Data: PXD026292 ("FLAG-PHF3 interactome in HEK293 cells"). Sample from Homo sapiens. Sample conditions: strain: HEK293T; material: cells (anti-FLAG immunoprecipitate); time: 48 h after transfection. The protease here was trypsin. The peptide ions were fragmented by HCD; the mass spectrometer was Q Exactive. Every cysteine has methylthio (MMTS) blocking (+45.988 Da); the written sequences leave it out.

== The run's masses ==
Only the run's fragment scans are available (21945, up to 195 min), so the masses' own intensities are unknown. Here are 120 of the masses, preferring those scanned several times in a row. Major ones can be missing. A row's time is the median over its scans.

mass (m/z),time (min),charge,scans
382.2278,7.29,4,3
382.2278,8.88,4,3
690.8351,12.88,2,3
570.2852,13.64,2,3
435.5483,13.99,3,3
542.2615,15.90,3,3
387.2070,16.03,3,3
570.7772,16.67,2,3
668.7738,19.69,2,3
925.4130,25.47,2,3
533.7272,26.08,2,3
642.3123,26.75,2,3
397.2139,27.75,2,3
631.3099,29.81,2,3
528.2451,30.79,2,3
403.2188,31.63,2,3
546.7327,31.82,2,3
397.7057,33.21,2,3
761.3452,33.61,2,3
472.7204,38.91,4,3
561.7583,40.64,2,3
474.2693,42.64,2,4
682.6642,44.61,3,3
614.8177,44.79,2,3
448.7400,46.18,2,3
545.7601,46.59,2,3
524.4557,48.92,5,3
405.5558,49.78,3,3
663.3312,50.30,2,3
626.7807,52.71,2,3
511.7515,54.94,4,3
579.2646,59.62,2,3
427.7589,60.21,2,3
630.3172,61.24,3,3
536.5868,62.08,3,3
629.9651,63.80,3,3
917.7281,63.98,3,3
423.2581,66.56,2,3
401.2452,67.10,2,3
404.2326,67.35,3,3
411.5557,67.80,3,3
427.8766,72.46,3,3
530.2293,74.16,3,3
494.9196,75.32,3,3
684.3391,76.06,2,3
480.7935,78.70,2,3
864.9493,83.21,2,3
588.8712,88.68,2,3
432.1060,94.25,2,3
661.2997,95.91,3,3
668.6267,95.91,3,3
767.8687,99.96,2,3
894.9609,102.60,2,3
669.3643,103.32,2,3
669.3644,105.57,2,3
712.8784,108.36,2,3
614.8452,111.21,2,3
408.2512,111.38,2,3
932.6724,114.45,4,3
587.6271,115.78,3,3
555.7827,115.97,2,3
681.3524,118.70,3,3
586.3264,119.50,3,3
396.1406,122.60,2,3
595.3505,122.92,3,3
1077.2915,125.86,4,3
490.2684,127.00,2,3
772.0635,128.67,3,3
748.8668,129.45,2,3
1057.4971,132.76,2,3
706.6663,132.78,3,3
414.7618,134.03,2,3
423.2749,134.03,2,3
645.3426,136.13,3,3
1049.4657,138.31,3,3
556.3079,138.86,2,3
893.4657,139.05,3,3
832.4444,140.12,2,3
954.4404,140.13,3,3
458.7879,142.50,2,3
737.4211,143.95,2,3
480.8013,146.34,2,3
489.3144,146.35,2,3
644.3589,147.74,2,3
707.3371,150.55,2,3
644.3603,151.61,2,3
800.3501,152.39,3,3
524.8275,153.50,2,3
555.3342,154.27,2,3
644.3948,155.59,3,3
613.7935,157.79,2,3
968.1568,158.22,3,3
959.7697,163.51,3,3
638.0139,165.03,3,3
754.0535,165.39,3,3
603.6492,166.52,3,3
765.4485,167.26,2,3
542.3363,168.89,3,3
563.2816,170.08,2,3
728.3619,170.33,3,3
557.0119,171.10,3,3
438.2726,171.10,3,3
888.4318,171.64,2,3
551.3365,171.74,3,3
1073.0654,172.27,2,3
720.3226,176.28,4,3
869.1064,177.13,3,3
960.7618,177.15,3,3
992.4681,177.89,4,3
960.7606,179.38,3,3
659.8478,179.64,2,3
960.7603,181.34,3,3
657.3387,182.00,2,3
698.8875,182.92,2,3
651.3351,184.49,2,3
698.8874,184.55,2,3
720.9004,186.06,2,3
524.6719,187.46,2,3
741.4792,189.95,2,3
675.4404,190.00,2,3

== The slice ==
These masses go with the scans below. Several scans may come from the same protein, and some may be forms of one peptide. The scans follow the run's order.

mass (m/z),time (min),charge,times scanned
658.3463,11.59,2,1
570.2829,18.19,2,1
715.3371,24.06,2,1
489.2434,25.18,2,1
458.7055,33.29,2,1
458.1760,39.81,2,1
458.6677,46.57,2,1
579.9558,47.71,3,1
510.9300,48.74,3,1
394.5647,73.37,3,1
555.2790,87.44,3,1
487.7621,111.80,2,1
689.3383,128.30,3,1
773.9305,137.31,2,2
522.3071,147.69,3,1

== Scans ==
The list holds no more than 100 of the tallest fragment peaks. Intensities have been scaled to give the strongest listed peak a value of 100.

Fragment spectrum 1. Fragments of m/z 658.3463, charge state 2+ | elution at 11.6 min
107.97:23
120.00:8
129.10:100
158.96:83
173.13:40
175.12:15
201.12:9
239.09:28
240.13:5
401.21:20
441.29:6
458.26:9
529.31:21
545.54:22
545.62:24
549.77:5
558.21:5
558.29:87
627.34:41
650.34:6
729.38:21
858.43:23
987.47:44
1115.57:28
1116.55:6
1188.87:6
Identified fragments: 175.12: y1 +R, 401.21: y3 +PE, 529.31: y4 +K, 729.38: y6 +AE, 858.43: y7 +E, 987.47: y8 +E, 1115.57: y9 +K, 558.29: y9++, 201.12: b2 +TV, 458.26: b4 +KE, 549.77: y9-NH3++, 173.13: a2
Sequences that fit:
1. TVKEEAEKPER, probability 99%
Source protein: Glucosidase 2 subunit beta (PRKCSH, P14314)

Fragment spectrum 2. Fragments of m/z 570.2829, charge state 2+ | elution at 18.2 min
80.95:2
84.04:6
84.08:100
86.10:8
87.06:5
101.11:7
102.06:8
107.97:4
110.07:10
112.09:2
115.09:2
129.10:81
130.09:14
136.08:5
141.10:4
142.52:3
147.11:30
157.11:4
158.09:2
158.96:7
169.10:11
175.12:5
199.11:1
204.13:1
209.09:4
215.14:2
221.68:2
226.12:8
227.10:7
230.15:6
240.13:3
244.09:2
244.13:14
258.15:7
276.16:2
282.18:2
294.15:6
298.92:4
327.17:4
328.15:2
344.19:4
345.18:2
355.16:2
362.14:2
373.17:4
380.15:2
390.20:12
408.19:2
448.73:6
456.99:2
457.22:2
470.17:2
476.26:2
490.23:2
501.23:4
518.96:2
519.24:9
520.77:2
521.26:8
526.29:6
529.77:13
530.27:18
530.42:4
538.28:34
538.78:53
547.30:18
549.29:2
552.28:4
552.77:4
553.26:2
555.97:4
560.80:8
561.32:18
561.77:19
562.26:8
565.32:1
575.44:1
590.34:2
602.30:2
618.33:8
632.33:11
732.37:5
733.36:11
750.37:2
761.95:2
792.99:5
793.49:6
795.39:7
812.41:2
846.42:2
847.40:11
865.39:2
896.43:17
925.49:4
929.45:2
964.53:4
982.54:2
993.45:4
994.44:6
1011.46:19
Identified fragments: 147.11: y1 +K, 276.16: y2 +E, 390.20: y3 +N, 519.24: y4 +E, 632.33: y5 +I, 795.39: y6 +Y, 896.43: y7 +T, 1011.46: y8 +D, 244.13: b2 +KD, 345.18: b3 +T, 750.37: b6 +YIE, 993.45: b8 +NE, 129.10: y1-H2O, 130.09: y1-NH3, 258.15: y2-H2O, 373.17: y3-NH3, 501.23: y4-H2O, 994.44: y8-NH3, 226.12: b2-H2O, 227.10: b2-NH3, 327.17: b3-H2O, 328.15: b3-NH3, 490.23: b4-H2O, 101.11: a1, 561.77: p-NH3++, 362.14: int. DTY-H2O, 380.15: int. DTY, 84.04: Imm-E-H2O, 84.08: Imm-K-NH3, 86.10: Imm-L/I, 87.06: Imm-N, 102.06: Imm-E, 136.08: Imm-Y
Sequences that fit:
1. KDTYIENEK, probability 99%
Source protein: Dolichyl-diphosphooligosaccharide--protein glycosyltransferase subunit 1 (RPN1, P04843)

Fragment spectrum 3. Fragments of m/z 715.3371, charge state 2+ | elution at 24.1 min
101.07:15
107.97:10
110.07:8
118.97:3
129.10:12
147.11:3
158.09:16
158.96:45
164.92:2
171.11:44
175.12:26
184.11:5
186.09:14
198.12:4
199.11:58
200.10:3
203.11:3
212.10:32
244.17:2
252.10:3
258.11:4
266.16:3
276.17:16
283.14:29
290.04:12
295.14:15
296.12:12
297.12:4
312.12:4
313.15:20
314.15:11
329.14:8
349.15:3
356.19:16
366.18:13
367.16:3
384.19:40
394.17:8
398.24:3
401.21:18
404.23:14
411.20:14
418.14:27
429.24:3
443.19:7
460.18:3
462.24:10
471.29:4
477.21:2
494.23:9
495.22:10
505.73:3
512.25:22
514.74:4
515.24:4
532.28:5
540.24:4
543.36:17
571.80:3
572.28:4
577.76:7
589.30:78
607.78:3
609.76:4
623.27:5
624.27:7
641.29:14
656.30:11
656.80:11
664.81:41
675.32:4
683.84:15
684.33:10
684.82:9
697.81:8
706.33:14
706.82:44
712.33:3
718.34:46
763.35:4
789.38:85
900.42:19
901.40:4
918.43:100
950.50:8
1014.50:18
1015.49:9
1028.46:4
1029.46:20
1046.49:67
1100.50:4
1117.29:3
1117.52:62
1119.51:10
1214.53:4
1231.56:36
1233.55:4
Identified fragments: 175.12: y1 +R, 276.17: y2 +T, 404.23: y3 +Q, 532.28: y4 +Q, 589.30: y5 +G, 718.34: y6 +E, 789.38: y7 +A, 918.43: y8 +E, 1046.49: y9 +Q, 1117.52: y10 +A, 1231.56: y11 +N, 664.81: y12++ +P, 199.11: b2 +TP, 313.15: b3 +N, 384.19: b4 +A, 512.25: b5 +Q, 641.29: b6 +E, 712.33: b7 +A, 158.09: y1-NH3, 572.28: y5-NH3, 900.42: y8-H2O, 901.40: y8-NH3, 1029.46: y9-NH3, 514.74: y9-H2O++, 1100.50: y10-NH3, 1214.53: y11-NH3, 607.78: y11-NH3++, 656.30: y12-NH3++, 295.14: b3-H2O, 296.12: b3-NH3, 366.18: b4-H2O, 367.16: b4-NH3, 494.23: b5-H2O, 495.22: b5-NH3, 623.27: b6-H2O, 171.11: a2, 356.19: a4, 684.33: a7, 706.33: p-H2O++, 706.82: p-NH3++, 184.11: int. PN-CO, 186.09: int. NA, 200.10: int. AQ, 212.10: int. PN, 258.11: int. QE, 283.14: int. PNA, 314.15: int. NAQ, 329.14: int. AQE, 411.20: int. PNAQ, 443.19: int. NAQE, 540.24: int. PNAQE, 101.07: Imm-Q, 515.24: y9-H2O++ 13C
Sequences that fit:
1. TPNAQEAEGQQTR, probability 99%
Source protein: Spindlin-2A (SPIN2A, Q99865) (or a close relative)

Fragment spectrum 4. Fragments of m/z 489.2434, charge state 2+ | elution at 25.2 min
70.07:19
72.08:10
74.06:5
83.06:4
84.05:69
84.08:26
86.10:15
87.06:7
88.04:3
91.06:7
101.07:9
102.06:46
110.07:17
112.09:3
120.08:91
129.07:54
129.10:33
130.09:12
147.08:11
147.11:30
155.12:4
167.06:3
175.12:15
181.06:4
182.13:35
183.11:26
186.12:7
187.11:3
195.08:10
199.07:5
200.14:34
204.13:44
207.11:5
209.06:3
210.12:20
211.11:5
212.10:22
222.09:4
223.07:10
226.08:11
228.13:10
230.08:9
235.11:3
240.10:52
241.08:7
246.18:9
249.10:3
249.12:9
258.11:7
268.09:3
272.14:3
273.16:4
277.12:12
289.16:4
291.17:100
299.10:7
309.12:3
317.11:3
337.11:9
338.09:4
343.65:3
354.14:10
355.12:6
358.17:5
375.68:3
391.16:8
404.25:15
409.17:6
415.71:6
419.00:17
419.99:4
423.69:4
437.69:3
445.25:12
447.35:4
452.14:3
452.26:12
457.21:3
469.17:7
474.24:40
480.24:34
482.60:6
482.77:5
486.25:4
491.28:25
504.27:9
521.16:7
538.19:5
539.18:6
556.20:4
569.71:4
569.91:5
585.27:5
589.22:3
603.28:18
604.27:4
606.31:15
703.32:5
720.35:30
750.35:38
Identified fragments: 175.12: y1 +R, 289.16: y2 +N, 474.24: y4 +GQ, 603.28: y5 +E, 750.35: y6 +F, 375.68: y6++, 228.13: b2 +QV, 272.14: y2-NH3, 457.21: y4-NH3, 585.27: y5-H2O, 210.12: b2-H2O, 211.11: b2-NH3, 358.17: b3-NH3, 101.07: a1, 200.14: a2, 480.24: p-H2O++, 72.08: Imm-V, 84.05: Imm-E-H2O, 87.06: Imm-N, 102.06: Imm-E, 112.09: Imm-R-NH3, 120.08: Imm-F
Sequences that fit:
1. QVFEGQNR, probability 99%
Source protein: Protein ERGIC-53 (LMAN1, P49257)

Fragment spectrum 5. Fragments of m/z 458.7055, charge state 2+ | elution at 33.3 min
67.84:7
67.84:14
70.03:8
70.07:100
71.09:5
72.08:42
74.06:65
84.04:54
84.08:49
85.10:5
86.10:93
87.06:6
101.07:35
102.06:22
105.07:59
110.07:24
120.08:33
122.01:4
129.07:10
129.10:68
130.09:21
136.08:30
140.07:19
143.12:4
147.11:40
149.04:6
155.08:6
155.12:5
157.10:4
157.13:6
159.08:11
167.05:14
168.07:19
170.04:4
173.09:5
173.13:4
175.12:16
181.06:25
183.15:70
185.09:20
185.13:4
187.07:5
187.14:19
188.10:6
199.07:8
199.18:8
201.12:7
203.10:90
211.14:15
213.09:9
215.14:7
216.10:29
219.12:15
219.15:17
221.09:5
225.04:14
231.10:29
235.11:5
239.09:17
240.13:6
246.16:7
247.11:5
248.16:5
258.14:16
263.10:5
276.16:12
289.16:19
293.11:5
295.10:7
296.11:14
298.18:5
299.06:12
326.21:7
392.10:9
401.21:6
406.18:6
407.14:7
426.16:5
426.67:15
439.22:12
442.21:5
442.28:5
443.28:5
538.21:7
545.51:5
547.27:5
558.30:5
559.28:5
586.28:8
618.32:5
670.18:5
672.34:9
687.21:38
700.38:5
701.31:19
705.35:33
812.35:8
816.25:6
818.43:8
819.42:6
Identified fragments: 147.11: y1 +K, 276.16: y2 +E, 439.22: y3 +Y, 586.28: y4 +F, 701.31: y5 +D, 216.10: b2 +SQ, 129.10: y1-H2O, 130.09: y1-NH3, 258.14: y2-H2O, 812.35: y6-NH3, 406.18: y6-H2O++, 199.07: b2-NH3, 188.10: a2, 84.04: Imm-E-H2O, 84.08: Imm-K-NH3, 101.07: Imm-Q, 102.06: Imm-E, 120.08: Imm-F, 136.08: Imm-Y
Sequences that fit:
1. SQDFYEK, probability 90%
Source protein: NADH dehydrogenase [ubiquinone] 1 alpha subcomplex assembly factor 2 (NDUFAF2, Q8N183)

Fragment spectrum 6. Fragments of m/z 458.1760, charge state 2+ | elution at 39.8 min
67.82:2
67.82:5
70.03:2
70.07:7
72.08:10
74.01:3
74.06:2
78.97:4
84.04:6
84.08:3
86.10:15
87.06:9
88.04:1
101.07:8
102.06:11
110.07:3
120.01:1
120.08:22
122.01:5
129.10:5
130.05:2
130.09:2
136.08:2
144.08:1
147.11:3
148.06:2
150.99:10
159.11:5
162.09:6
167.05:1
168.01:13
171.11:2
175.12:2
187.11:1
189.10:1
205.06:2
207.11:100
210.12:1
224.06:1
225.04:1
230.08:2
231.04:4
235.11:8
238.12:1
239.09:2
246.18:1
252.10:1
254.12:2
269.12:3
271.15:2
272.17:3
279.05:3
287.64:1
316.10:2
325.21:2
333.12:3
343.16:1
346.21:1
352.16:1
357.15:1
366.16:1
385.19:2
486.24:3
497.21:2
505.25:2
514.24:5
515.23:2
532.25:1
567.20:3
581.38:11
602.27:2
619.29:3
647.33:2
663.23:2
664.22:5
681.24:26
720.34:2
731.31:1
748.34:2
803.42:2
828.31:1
Identified fragments: 168.01: y1 +C, 567.20: y4 +RNE, 681.24: y5 +N, 828.31: y6 +F, 235.11: b2 +SF, 505.25: b4 +NR, 619.29: b5 +N, 748.34: b6 +E, 279.05: y2-H2O, 663.23: y5-H2O, 664.22: y5-NH3, 602.27: b5-NH3, 731.31: b6-NH3, 366.16: b6-NH3++, 207.11: a2, 720.34: a6, 271.15: int. NR, 385.19: int. NRN, 514.24: int. NRNE, 84.04: Imm-E-H2O, 87.06: Imm-N, 102.06: Imm-E, 120.08: Imm-F
Sequences that fit:
1. SFNRNEC, probability 99%

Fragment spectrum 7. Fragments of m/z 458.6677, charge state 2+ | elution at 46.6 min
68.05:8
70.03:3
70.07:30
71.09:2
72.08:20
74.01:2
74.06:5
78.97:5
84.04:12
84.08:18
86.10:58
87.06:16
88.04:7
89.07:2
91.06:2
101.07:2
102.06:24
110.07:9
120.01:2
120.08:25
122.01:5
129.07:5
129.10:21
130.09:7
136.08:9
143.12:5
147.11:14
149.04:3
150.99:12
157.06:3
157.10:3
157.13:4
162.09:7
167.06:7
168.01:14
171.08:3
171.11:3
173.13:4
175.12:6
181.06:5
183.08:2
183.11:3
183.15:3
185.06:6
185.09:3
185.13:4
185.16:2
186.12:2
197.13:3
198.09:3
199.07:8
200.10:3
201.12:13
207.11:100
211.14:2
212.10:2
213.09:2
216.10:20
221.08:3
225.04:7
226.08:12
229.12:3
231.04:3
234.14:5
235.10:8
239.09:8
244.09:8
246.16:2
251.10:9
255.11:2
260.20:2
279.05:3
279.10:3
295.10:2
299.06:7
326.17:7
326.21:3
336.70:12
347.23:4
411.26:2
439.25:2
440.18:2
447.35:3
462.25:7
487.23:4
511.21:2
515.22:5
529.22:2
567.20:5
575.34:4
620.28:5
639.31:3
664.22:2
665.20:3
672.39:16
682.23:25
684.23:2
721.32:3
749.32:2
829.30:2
Compared with scan 6, the neutral mass is about 0.98 Da heavier. Shared peaks include that scan's b2, y1 and y4. Shifted by that mass: that scan's b5 to 620.28, b6 to 749.32, y5 to 682.23, y6 to 829.30.
Identified fragments: 168.01: y1 +C, 567.20: y4 +RNE, 682.23: y5 +N(deam), 829.30: y6 +F, 235.10: b2 +SF, 620.28: b5 +N(deam)RN, 749.32: b6 +E, 279.05: y2-H2O, 664.22: y5-H2O, 665.20: y5-NH3, 207.11: a2, 721.32: a6, 515.22: int. N(deam)RNE, 84.04: Imm-E-H2O, 87.06: Imm-N, 102.06: Imm-E, 120.08: Imm-F
Sequences that fit:
1. SFN(deam)RNEC, probability 75%
2. something unlisted, probability 25%

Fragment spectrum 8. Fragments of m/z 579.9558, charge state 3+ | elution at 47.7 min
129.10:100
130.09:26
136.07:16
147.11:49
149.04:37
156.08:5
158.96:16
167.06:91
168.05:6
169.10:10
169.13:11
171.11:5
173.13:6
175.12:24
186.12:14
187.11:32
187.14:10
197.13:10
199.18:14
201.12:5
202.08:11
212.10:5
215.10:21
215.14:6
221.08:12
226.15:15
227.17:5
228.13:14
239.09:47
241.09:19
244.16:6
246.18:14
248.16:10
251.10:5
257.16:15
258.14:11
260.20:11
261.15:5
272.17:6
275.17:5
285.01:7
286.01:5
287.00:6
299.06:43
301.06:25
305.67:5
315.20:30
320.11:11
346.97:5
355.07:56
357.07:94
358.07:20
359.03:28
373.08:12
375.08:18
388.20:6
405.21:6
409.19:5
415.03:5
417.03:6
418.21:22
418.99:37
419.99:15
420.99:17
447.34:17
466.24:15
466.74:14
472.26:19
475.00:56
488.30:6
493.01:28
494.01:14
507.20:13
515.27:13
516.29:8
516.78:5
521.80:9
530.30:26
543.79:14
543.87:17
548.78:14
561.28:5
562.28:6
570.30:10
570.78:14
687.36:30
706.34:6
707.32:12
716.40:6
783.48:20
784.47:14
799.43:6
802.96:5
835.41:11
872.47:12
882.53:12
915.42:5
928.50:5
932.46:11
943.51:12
Identified fragments: 147.11: y1 +K, 261.15: y2 +N, 507.20: y4 +PC, 707.32: y6 +VT, 835.41: b7, 418.21: b7++, 932.46: b8 +P, 466.74: b8++, 129.10: y1-H2O, 130.09: y1-NH3
Sequences that fit:
1. RELHGQNPVVTPCNK, probability 90%
Source protein: Cleavage and polyadenylation specificity factor subunit 6 (CPSF6, Q16630)

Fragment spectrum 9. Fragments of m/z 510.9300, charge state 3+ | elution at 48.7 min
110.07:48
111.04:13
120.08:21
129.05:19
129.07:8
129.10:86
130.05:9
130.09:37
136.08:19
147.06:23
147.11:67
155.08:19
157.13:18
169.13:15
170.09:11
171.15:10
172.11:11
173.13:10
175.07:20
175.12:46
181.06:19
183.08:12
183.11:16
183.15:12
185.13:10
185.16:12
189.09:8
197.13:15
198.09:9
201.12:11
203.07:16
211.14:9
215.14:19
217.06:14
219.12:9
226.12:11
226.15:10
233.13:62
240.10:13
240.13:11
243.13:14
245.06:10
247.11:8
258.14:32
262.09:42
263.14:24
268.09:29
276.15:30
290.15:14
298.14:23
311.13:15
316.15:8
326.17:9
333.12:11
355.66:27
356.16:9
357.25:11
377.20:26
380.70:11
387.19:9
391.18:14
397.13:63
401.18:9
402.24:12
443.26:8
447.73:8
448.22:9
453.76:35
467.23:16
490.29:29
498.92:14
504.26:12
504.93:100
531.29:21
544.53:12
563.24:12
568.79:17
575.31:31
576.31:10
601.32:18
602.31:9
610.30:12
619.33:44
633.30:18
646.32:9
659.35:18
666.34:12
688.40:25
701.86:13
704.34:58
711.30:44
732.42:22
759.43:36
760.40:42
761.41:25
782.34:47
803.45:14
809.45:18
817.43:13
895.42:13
Identified fragments: 147.11: y1 +K, 276.15: y2 +E, 377.20: y3 +T, 490.29: y4 +L, 619.33: y5 +E, 732.42: y6 +L, 803.45: y7 +A, 602.31: y10++ +RED, 666.34: y11++ +Q, 701.86: y12++ +A, 129.10: y1-H2O, 130.09: y1-NH3, 258.14: y2-H2O, 601.32: y5-H2O, 183.08: b2-NH3, 311.13: b3-NH3, 467.23: b4-NH3, 711.30: b6-NH3, 355.66: b6-H2O++, 356.16: b6-NH3++, 782.34: b7-NH3, 391.18: b7-H2O++, 895.42: b8-NH3, 447.73: b8-H2O++, 448.22: b8-NH3++, 568.79: b10-H2O++, 172.11: a2, 504.93: p-H2O+++, 401.18: int. RED
Sequences that fit:
1. QAQREDALELTEK, probability 99%
Source protein: Nucleolar protein 14 (NOP14, P78316)

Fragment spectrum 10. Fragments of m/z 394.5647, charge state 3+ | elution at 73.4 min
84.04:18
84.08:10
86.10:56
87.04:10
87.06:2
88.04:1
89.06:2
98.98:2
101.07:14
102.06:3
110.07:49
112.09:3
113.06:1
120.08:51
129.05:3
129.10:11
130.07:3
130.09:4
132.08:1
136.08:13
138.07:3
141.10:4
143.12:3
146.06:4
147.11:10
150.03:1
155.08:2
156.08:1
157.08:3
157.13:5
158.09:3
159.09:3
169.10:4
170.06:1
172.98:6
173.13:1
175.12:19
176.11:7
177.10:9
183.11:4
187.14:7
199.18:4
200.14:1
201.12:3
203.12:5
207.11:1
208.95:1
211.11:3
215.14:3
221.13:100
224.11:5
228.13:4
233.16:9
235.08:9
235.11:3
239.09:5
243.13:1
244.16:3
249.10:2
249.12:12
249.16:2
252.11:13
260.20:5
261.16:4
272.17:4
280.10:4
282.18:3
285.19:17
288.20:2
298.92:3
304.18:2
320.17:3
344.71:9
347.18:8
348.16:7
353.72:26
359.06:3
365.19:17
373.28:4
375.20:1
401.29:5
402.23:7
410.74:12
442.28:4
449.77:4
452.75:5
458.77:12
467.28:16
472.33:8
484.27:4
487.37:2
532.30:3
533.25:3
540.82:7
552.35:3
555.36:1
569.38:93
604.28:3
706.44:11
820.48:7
Identified fragments: 175.12: y1 +R, 288.20: y2 +I, 401.29: y3 +L, 472.33: y4 +A, 569.38: y5 +P, 285.19: y5++, 706.44: y6 +H, 353.72: y6++, 820.48: y7 +N, 410.74: y7++, 467.28: y8++ +L, 540.82: y9++ +F, 249.12: b2 +TF, 158.09: y1-NH3, 552.35: y5-NH3, 402.23: y7-NH3++, 458.77: y8-NH3++, 532.30: y9-NH3++, 221.13: a2, 141.10: int. PA-CO, 169.10: int. PA, 200.14: int. LN-CO, 224.11: int. NH-CO, 228.13: int. LN, 233.16: int. FL-CO, 252.11: int. NH, 261.16: int. FL, 282.18: int. PAL, 365.19: int. LNH, 375.20: int. FLN, 86.10: Imm-L/I, 87.06: Imm-N, 110.07: Imm-H, 112.09: Imm-R-NH3, 120.08: Imm-F
Sequences that fit:
1. TFLNHPALIR, probability 99%
Source protein: TGF-beta-activated kinase 1 and MAP3K7-binding protein 2 (TAB2, Q9NYJ8)

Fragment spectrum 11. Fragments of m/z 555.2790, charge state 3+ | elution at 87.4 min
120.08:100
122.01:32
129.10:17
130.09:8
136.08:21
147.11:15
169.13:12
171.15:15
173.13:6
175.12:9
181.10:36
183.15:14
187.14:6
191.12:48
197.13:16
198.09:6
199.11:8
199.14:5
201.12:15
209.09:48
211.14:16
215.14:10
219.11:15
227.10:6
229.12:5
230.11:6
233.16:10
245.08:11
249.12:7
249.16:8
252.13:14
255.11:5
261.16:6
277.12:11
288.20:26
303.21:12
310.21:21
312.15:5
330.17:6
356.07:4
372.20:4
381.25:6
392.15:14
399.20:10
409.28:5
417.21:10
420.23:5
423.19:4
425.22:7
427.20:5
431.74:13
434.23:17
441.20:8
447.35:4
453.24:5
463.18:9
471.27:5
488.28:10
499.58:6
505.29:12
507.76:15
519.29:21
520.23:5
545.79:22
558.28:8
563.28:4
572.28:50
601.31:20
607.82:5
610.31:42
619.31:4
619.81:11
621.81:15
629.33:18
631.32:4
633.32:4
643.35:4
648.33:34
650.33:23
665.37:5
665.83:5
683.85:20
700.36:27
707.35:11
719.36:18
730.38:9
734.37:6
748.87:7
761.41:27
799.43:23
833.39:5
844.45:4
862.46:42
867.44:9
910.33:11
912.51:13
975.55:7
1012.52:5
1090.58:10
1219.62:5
Identified fragments: 147.11: y1 +K, 303.21: y2 +R, 519.29: y4 +SE, 648.33: y5 +E, 761.41: y6 +L, 862.46: y7 +T, 431.74: y7++, 975.55: y8 +I, 488.28: y8++, 1090.58: y9 +D, 545.79: y9++, 1219.62: y10 +E, 610.31: y10++, 683.85: y11++ +F, 719.36: y12++ +A, 227.10: b2 +EP, 129.10: y1-H2O, 130.09: y1-NH3, 844.45: y7-H2O, 601.31: y10-H2O++, 209.09: b2-H2O, 427.20: b4-H2O, 199.11: a2, 312.15: int. DIT-H2O, 330.17: int. DIT, 392.15: int. FED, 463.18: int. AFED, 120.08: Imm-F
Sequences that fit:
1. EPAFEDITLESERK, probability 99%
Source protein: Pre-mRNA-processing factor 40 homolog A (PRPF40A, O75400)
Likely interfering peptide: VPLVAPEDLR (2+), giving 175.12: y1, 197.13: b2, 288.20: y2, 310.21: b3, 409.28: b4, 629.33: y5, 700.36: y6, 799.43: y7, 912.51: y8

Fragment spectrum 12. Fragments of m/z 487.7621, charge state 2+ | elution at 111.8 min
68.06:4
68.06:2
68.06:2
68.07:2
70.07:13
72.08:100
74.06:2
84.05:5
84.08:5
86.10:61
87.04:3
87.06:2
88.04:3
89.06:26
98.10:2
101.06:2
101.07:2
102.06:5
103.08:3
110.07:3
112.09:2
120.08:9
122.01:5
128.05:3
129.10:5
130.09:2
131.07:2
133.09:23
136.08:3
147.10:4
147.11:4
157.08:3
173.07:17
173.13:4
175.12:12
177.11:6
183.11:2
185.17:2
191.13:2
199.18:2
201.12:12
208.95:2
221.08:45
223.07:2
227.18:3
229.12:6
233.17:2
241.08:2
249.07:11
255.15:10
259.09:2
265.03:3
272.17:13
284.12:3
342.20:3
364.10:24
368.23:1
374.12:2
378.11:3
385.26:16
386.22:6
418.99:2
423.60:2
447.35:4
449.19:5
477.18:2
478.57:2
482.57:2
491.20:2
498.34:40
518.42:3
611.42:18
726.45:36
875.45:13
Identified fragments: 175.12: y1 +R, 272.17: y2 +P, 385.26: y3 +L, 498.34: y4 +I, 611.42: y5 +I, 726.45: y6 +D, 875.45: y7 +C, 249.07: b2 +VC, 364.10: b3 +D, 477.18: b4 +I, 255.15: y2-NH3, 368.23: y3-NH3, 221.08: a2, 449.19: a4, 199.18: int. II-CO, 201.12: int. DI-CO, 227.18: int. II, 229.12: int. DI, 265.03: int. CD, 342.20: int. DII, 378.11: int. CDI, 491.20: int. CDII, 70.07: Imm-P, 72.08: Imm-V, 86.10: Imm-L/I, 88.04: Imm-D, 112.09: Imm-R-NH3
Sequences that fit:
1. VCDIILPR, probability 99%
Source protein: Pre-mRNA-splicing factor 38A (PRPF38A, Q8NAV1)

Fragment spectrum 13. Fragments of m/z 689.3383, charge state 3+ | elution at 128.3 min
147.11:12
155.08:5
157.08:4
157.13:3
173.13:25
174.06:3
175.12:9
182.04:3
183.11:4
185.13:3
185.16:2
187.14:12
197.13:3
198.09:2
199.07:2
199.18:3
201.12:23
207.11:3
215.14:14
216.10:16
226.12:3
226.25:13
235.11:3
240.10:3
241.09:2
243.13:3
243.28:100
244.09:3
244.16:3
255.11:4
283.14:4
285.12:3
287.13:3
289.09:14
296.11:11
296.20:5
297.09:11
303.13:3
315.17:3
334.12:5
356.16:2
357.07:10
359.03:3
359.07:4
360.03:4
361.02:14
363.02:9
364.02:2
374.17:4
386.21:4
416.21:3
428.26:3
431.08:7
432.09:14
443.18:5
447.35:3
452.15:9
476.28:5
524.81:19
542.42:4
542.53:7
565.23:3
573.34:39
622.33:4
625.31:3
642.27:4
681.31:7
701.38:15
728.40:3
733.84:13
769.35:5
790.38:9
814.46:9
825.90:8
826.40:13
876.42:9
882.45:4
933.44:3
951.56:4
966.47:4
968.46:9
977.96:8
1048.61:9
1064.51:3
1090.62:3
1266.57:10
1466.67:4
Identified fragments: 147.11: y1 +K, 296.11: y2 +C, 443.18: y3 +F, 642.27: y5 +AQ, 826.40: y7 +AL, 1064.51: y9 +HT, 1266.57: y11 +SD, 1466.67: y13 +SI, 733.84: y13++, 790.38: y14++ +I, 825.90: y15++ +A, 876.42: y16++ +T, 933.44: y17++ +N, 201.12: b2 +IS, 315.17: b3 +N, 416.21: b4 +T, 968.46: y18-NH3++, 183.11: b2-H2O, 173.13: a2, 287.13: int. NTA, 303.13: int. SNT, 374.17: int. SNTA
Sequences that fit:
1. ISNTAISISDHTALAQFCK, probability 99%
Source protein: Trifunctional purine biosynthetic protein adenosine-3 (GART, P22102)

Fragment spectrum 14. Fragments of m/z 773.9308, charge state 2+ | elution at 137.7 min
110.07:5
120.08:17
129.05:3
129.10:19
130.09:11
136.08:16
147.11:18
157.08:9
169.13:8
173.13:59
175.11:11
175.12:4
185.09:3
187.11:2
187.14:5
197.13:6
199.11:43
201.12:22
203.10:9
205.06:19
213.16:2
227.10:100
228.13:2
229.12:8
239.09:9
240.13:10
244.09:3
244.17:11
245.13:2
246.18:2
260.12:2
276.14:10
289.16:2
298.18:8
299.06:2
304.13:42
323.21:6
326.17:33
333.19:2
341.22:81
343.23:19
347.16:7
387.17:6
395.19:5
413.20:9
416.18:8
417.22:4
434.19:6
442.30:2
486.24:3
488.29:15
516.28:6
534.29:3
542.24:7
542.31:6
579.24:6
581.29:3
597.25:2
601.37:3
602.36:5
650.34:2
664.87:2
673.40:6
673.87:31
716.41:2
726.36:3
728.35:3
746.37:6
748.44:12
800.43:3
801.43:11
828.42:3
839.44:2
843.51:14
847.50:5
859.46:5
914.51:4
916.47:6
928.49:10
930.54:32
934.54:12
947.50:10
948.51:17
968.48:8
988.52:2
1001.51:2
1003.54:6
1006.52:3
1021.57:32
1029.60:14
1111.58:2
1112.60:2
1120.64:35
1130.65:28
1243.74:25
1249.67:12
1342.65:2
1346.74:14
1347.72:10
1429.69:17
Identified fragments: 175.12: y1 +R, 333.19: y3 +SA, 602.36: y6 +GLV, 673.40: y7 +A, 843.51: y9 +GL, 930.54: y10 +S, 1029.60: y11 +V, 1130.65: y12 +T, 1243.74: y13 +I, 205.06: b2 +M(ox)G, 304.13: b3 +V, 240.13: b3-CH4SO, 276.14: a3
Sequences that fit:
1. M(ox)GVITVSGLAGLVSAR, probability 90%
Source protein: MICOS complex subunit MIC27 (APOOL, Q6UXV4)
Likely interfering peptide: EAHQLFLEPEVLDPESVELK (3+), giving 147.11: y1, 726.36: b6, 801.43: y7, 839.44: b7, 916.47: y8, 968.48: b8

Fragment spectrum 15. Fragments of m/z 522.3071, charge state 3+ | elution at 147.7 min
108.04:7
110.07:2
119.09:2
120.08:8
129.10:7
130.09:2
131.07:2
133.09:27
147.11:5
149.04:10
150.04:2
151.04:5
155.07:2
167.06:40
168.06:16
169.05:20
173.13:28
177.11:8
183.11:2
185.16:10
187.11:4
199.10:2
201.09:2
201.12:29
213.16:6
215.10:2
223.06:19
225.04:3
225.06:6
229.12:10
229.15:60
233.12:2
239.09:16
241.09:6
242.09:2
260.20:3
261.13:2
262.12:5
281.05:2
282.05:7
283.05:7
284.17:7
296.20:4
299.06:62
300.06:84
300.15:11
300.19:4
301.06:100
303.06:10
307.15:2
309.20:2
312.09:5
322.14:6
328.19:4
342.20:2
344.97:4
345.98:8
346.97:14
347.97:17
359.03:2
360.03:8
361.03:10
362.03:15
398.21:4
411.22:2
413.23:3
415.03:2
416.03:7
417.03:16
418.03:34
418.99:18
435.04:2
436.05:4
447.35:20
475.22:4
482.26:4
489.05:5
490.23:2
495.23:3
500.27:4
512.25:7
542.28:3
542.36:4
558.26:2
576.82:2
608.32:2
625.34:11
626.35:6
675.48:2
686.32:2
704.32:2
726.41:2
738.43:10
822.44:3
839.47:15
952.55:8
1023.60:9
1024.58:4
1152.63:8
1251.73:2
Identified fragments: 147.11: y1 +K, 284.17: y2 +H, 398.21: y3 +N, 512.25: y4 +N, 625.34: y5 +L, 738.43: y6 +L, 839.47: y7 +T, 952.55: y8 +L, 1023.60: y9 +A, 1152.63: y10 +E, 576.82: y10++, 1251.73: y11 +V, 626.35: y11++, 726.41: y13++ +SI, 201.12: b2 +IS, 129.10: y1-H2O, 130.09: y1-NH3, 495.23: y4-NH3, 608.32: y5-NH3, 822.44: y7-NH3, 183.11: b2-H2O, 296.20: b3-H2O, 173.13: a2, 110.07: Imm-H
Sequences that fit:
1. ISIVEALTLLNNHK, probability 99%
Source protein: NADH dehydrogenase [ubiquinone] 1 alpha subcomplex assembly factor 4 (NDUFAF4, Q9P032)

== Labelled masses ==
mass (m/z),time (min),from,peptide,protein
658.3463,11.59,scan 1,TVKEEAEKPER,PRKCSH
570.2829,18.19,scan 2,KDTYIENEK,RPN1
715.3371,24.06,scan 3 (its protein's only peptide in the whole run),TPNAQEAEGQQTR,SPIN2A (or a close relative) (rests on one peptide)
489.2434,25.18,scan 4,QVFEGQNR,LMAN1
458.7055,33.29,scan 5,SQDFYEK,NDUFAF2
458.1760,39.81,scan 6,SFNRNEC,-
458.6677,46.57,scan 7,SFN(deam)RNEC (uncertain),-
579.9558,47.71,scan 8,RELHGQNPVVTPCNK,CPSF6
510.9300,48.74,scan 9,QAQREDALELTEK,NOP14
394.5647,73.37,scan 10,TFLNHPALIR,TAB2
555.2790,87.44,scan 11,EPAFEDITLESERK,PRPF40A
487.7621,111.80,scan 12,VCDIILPR,PRPF38A
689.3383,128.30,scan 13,ISNTAISISDHTALAQFCK,GART
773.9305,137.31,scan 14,M(ox)GVITVSGLAGLVSAR,APOOL
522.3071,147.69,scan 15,ISIVEALTLLNNHK,NDUFAF4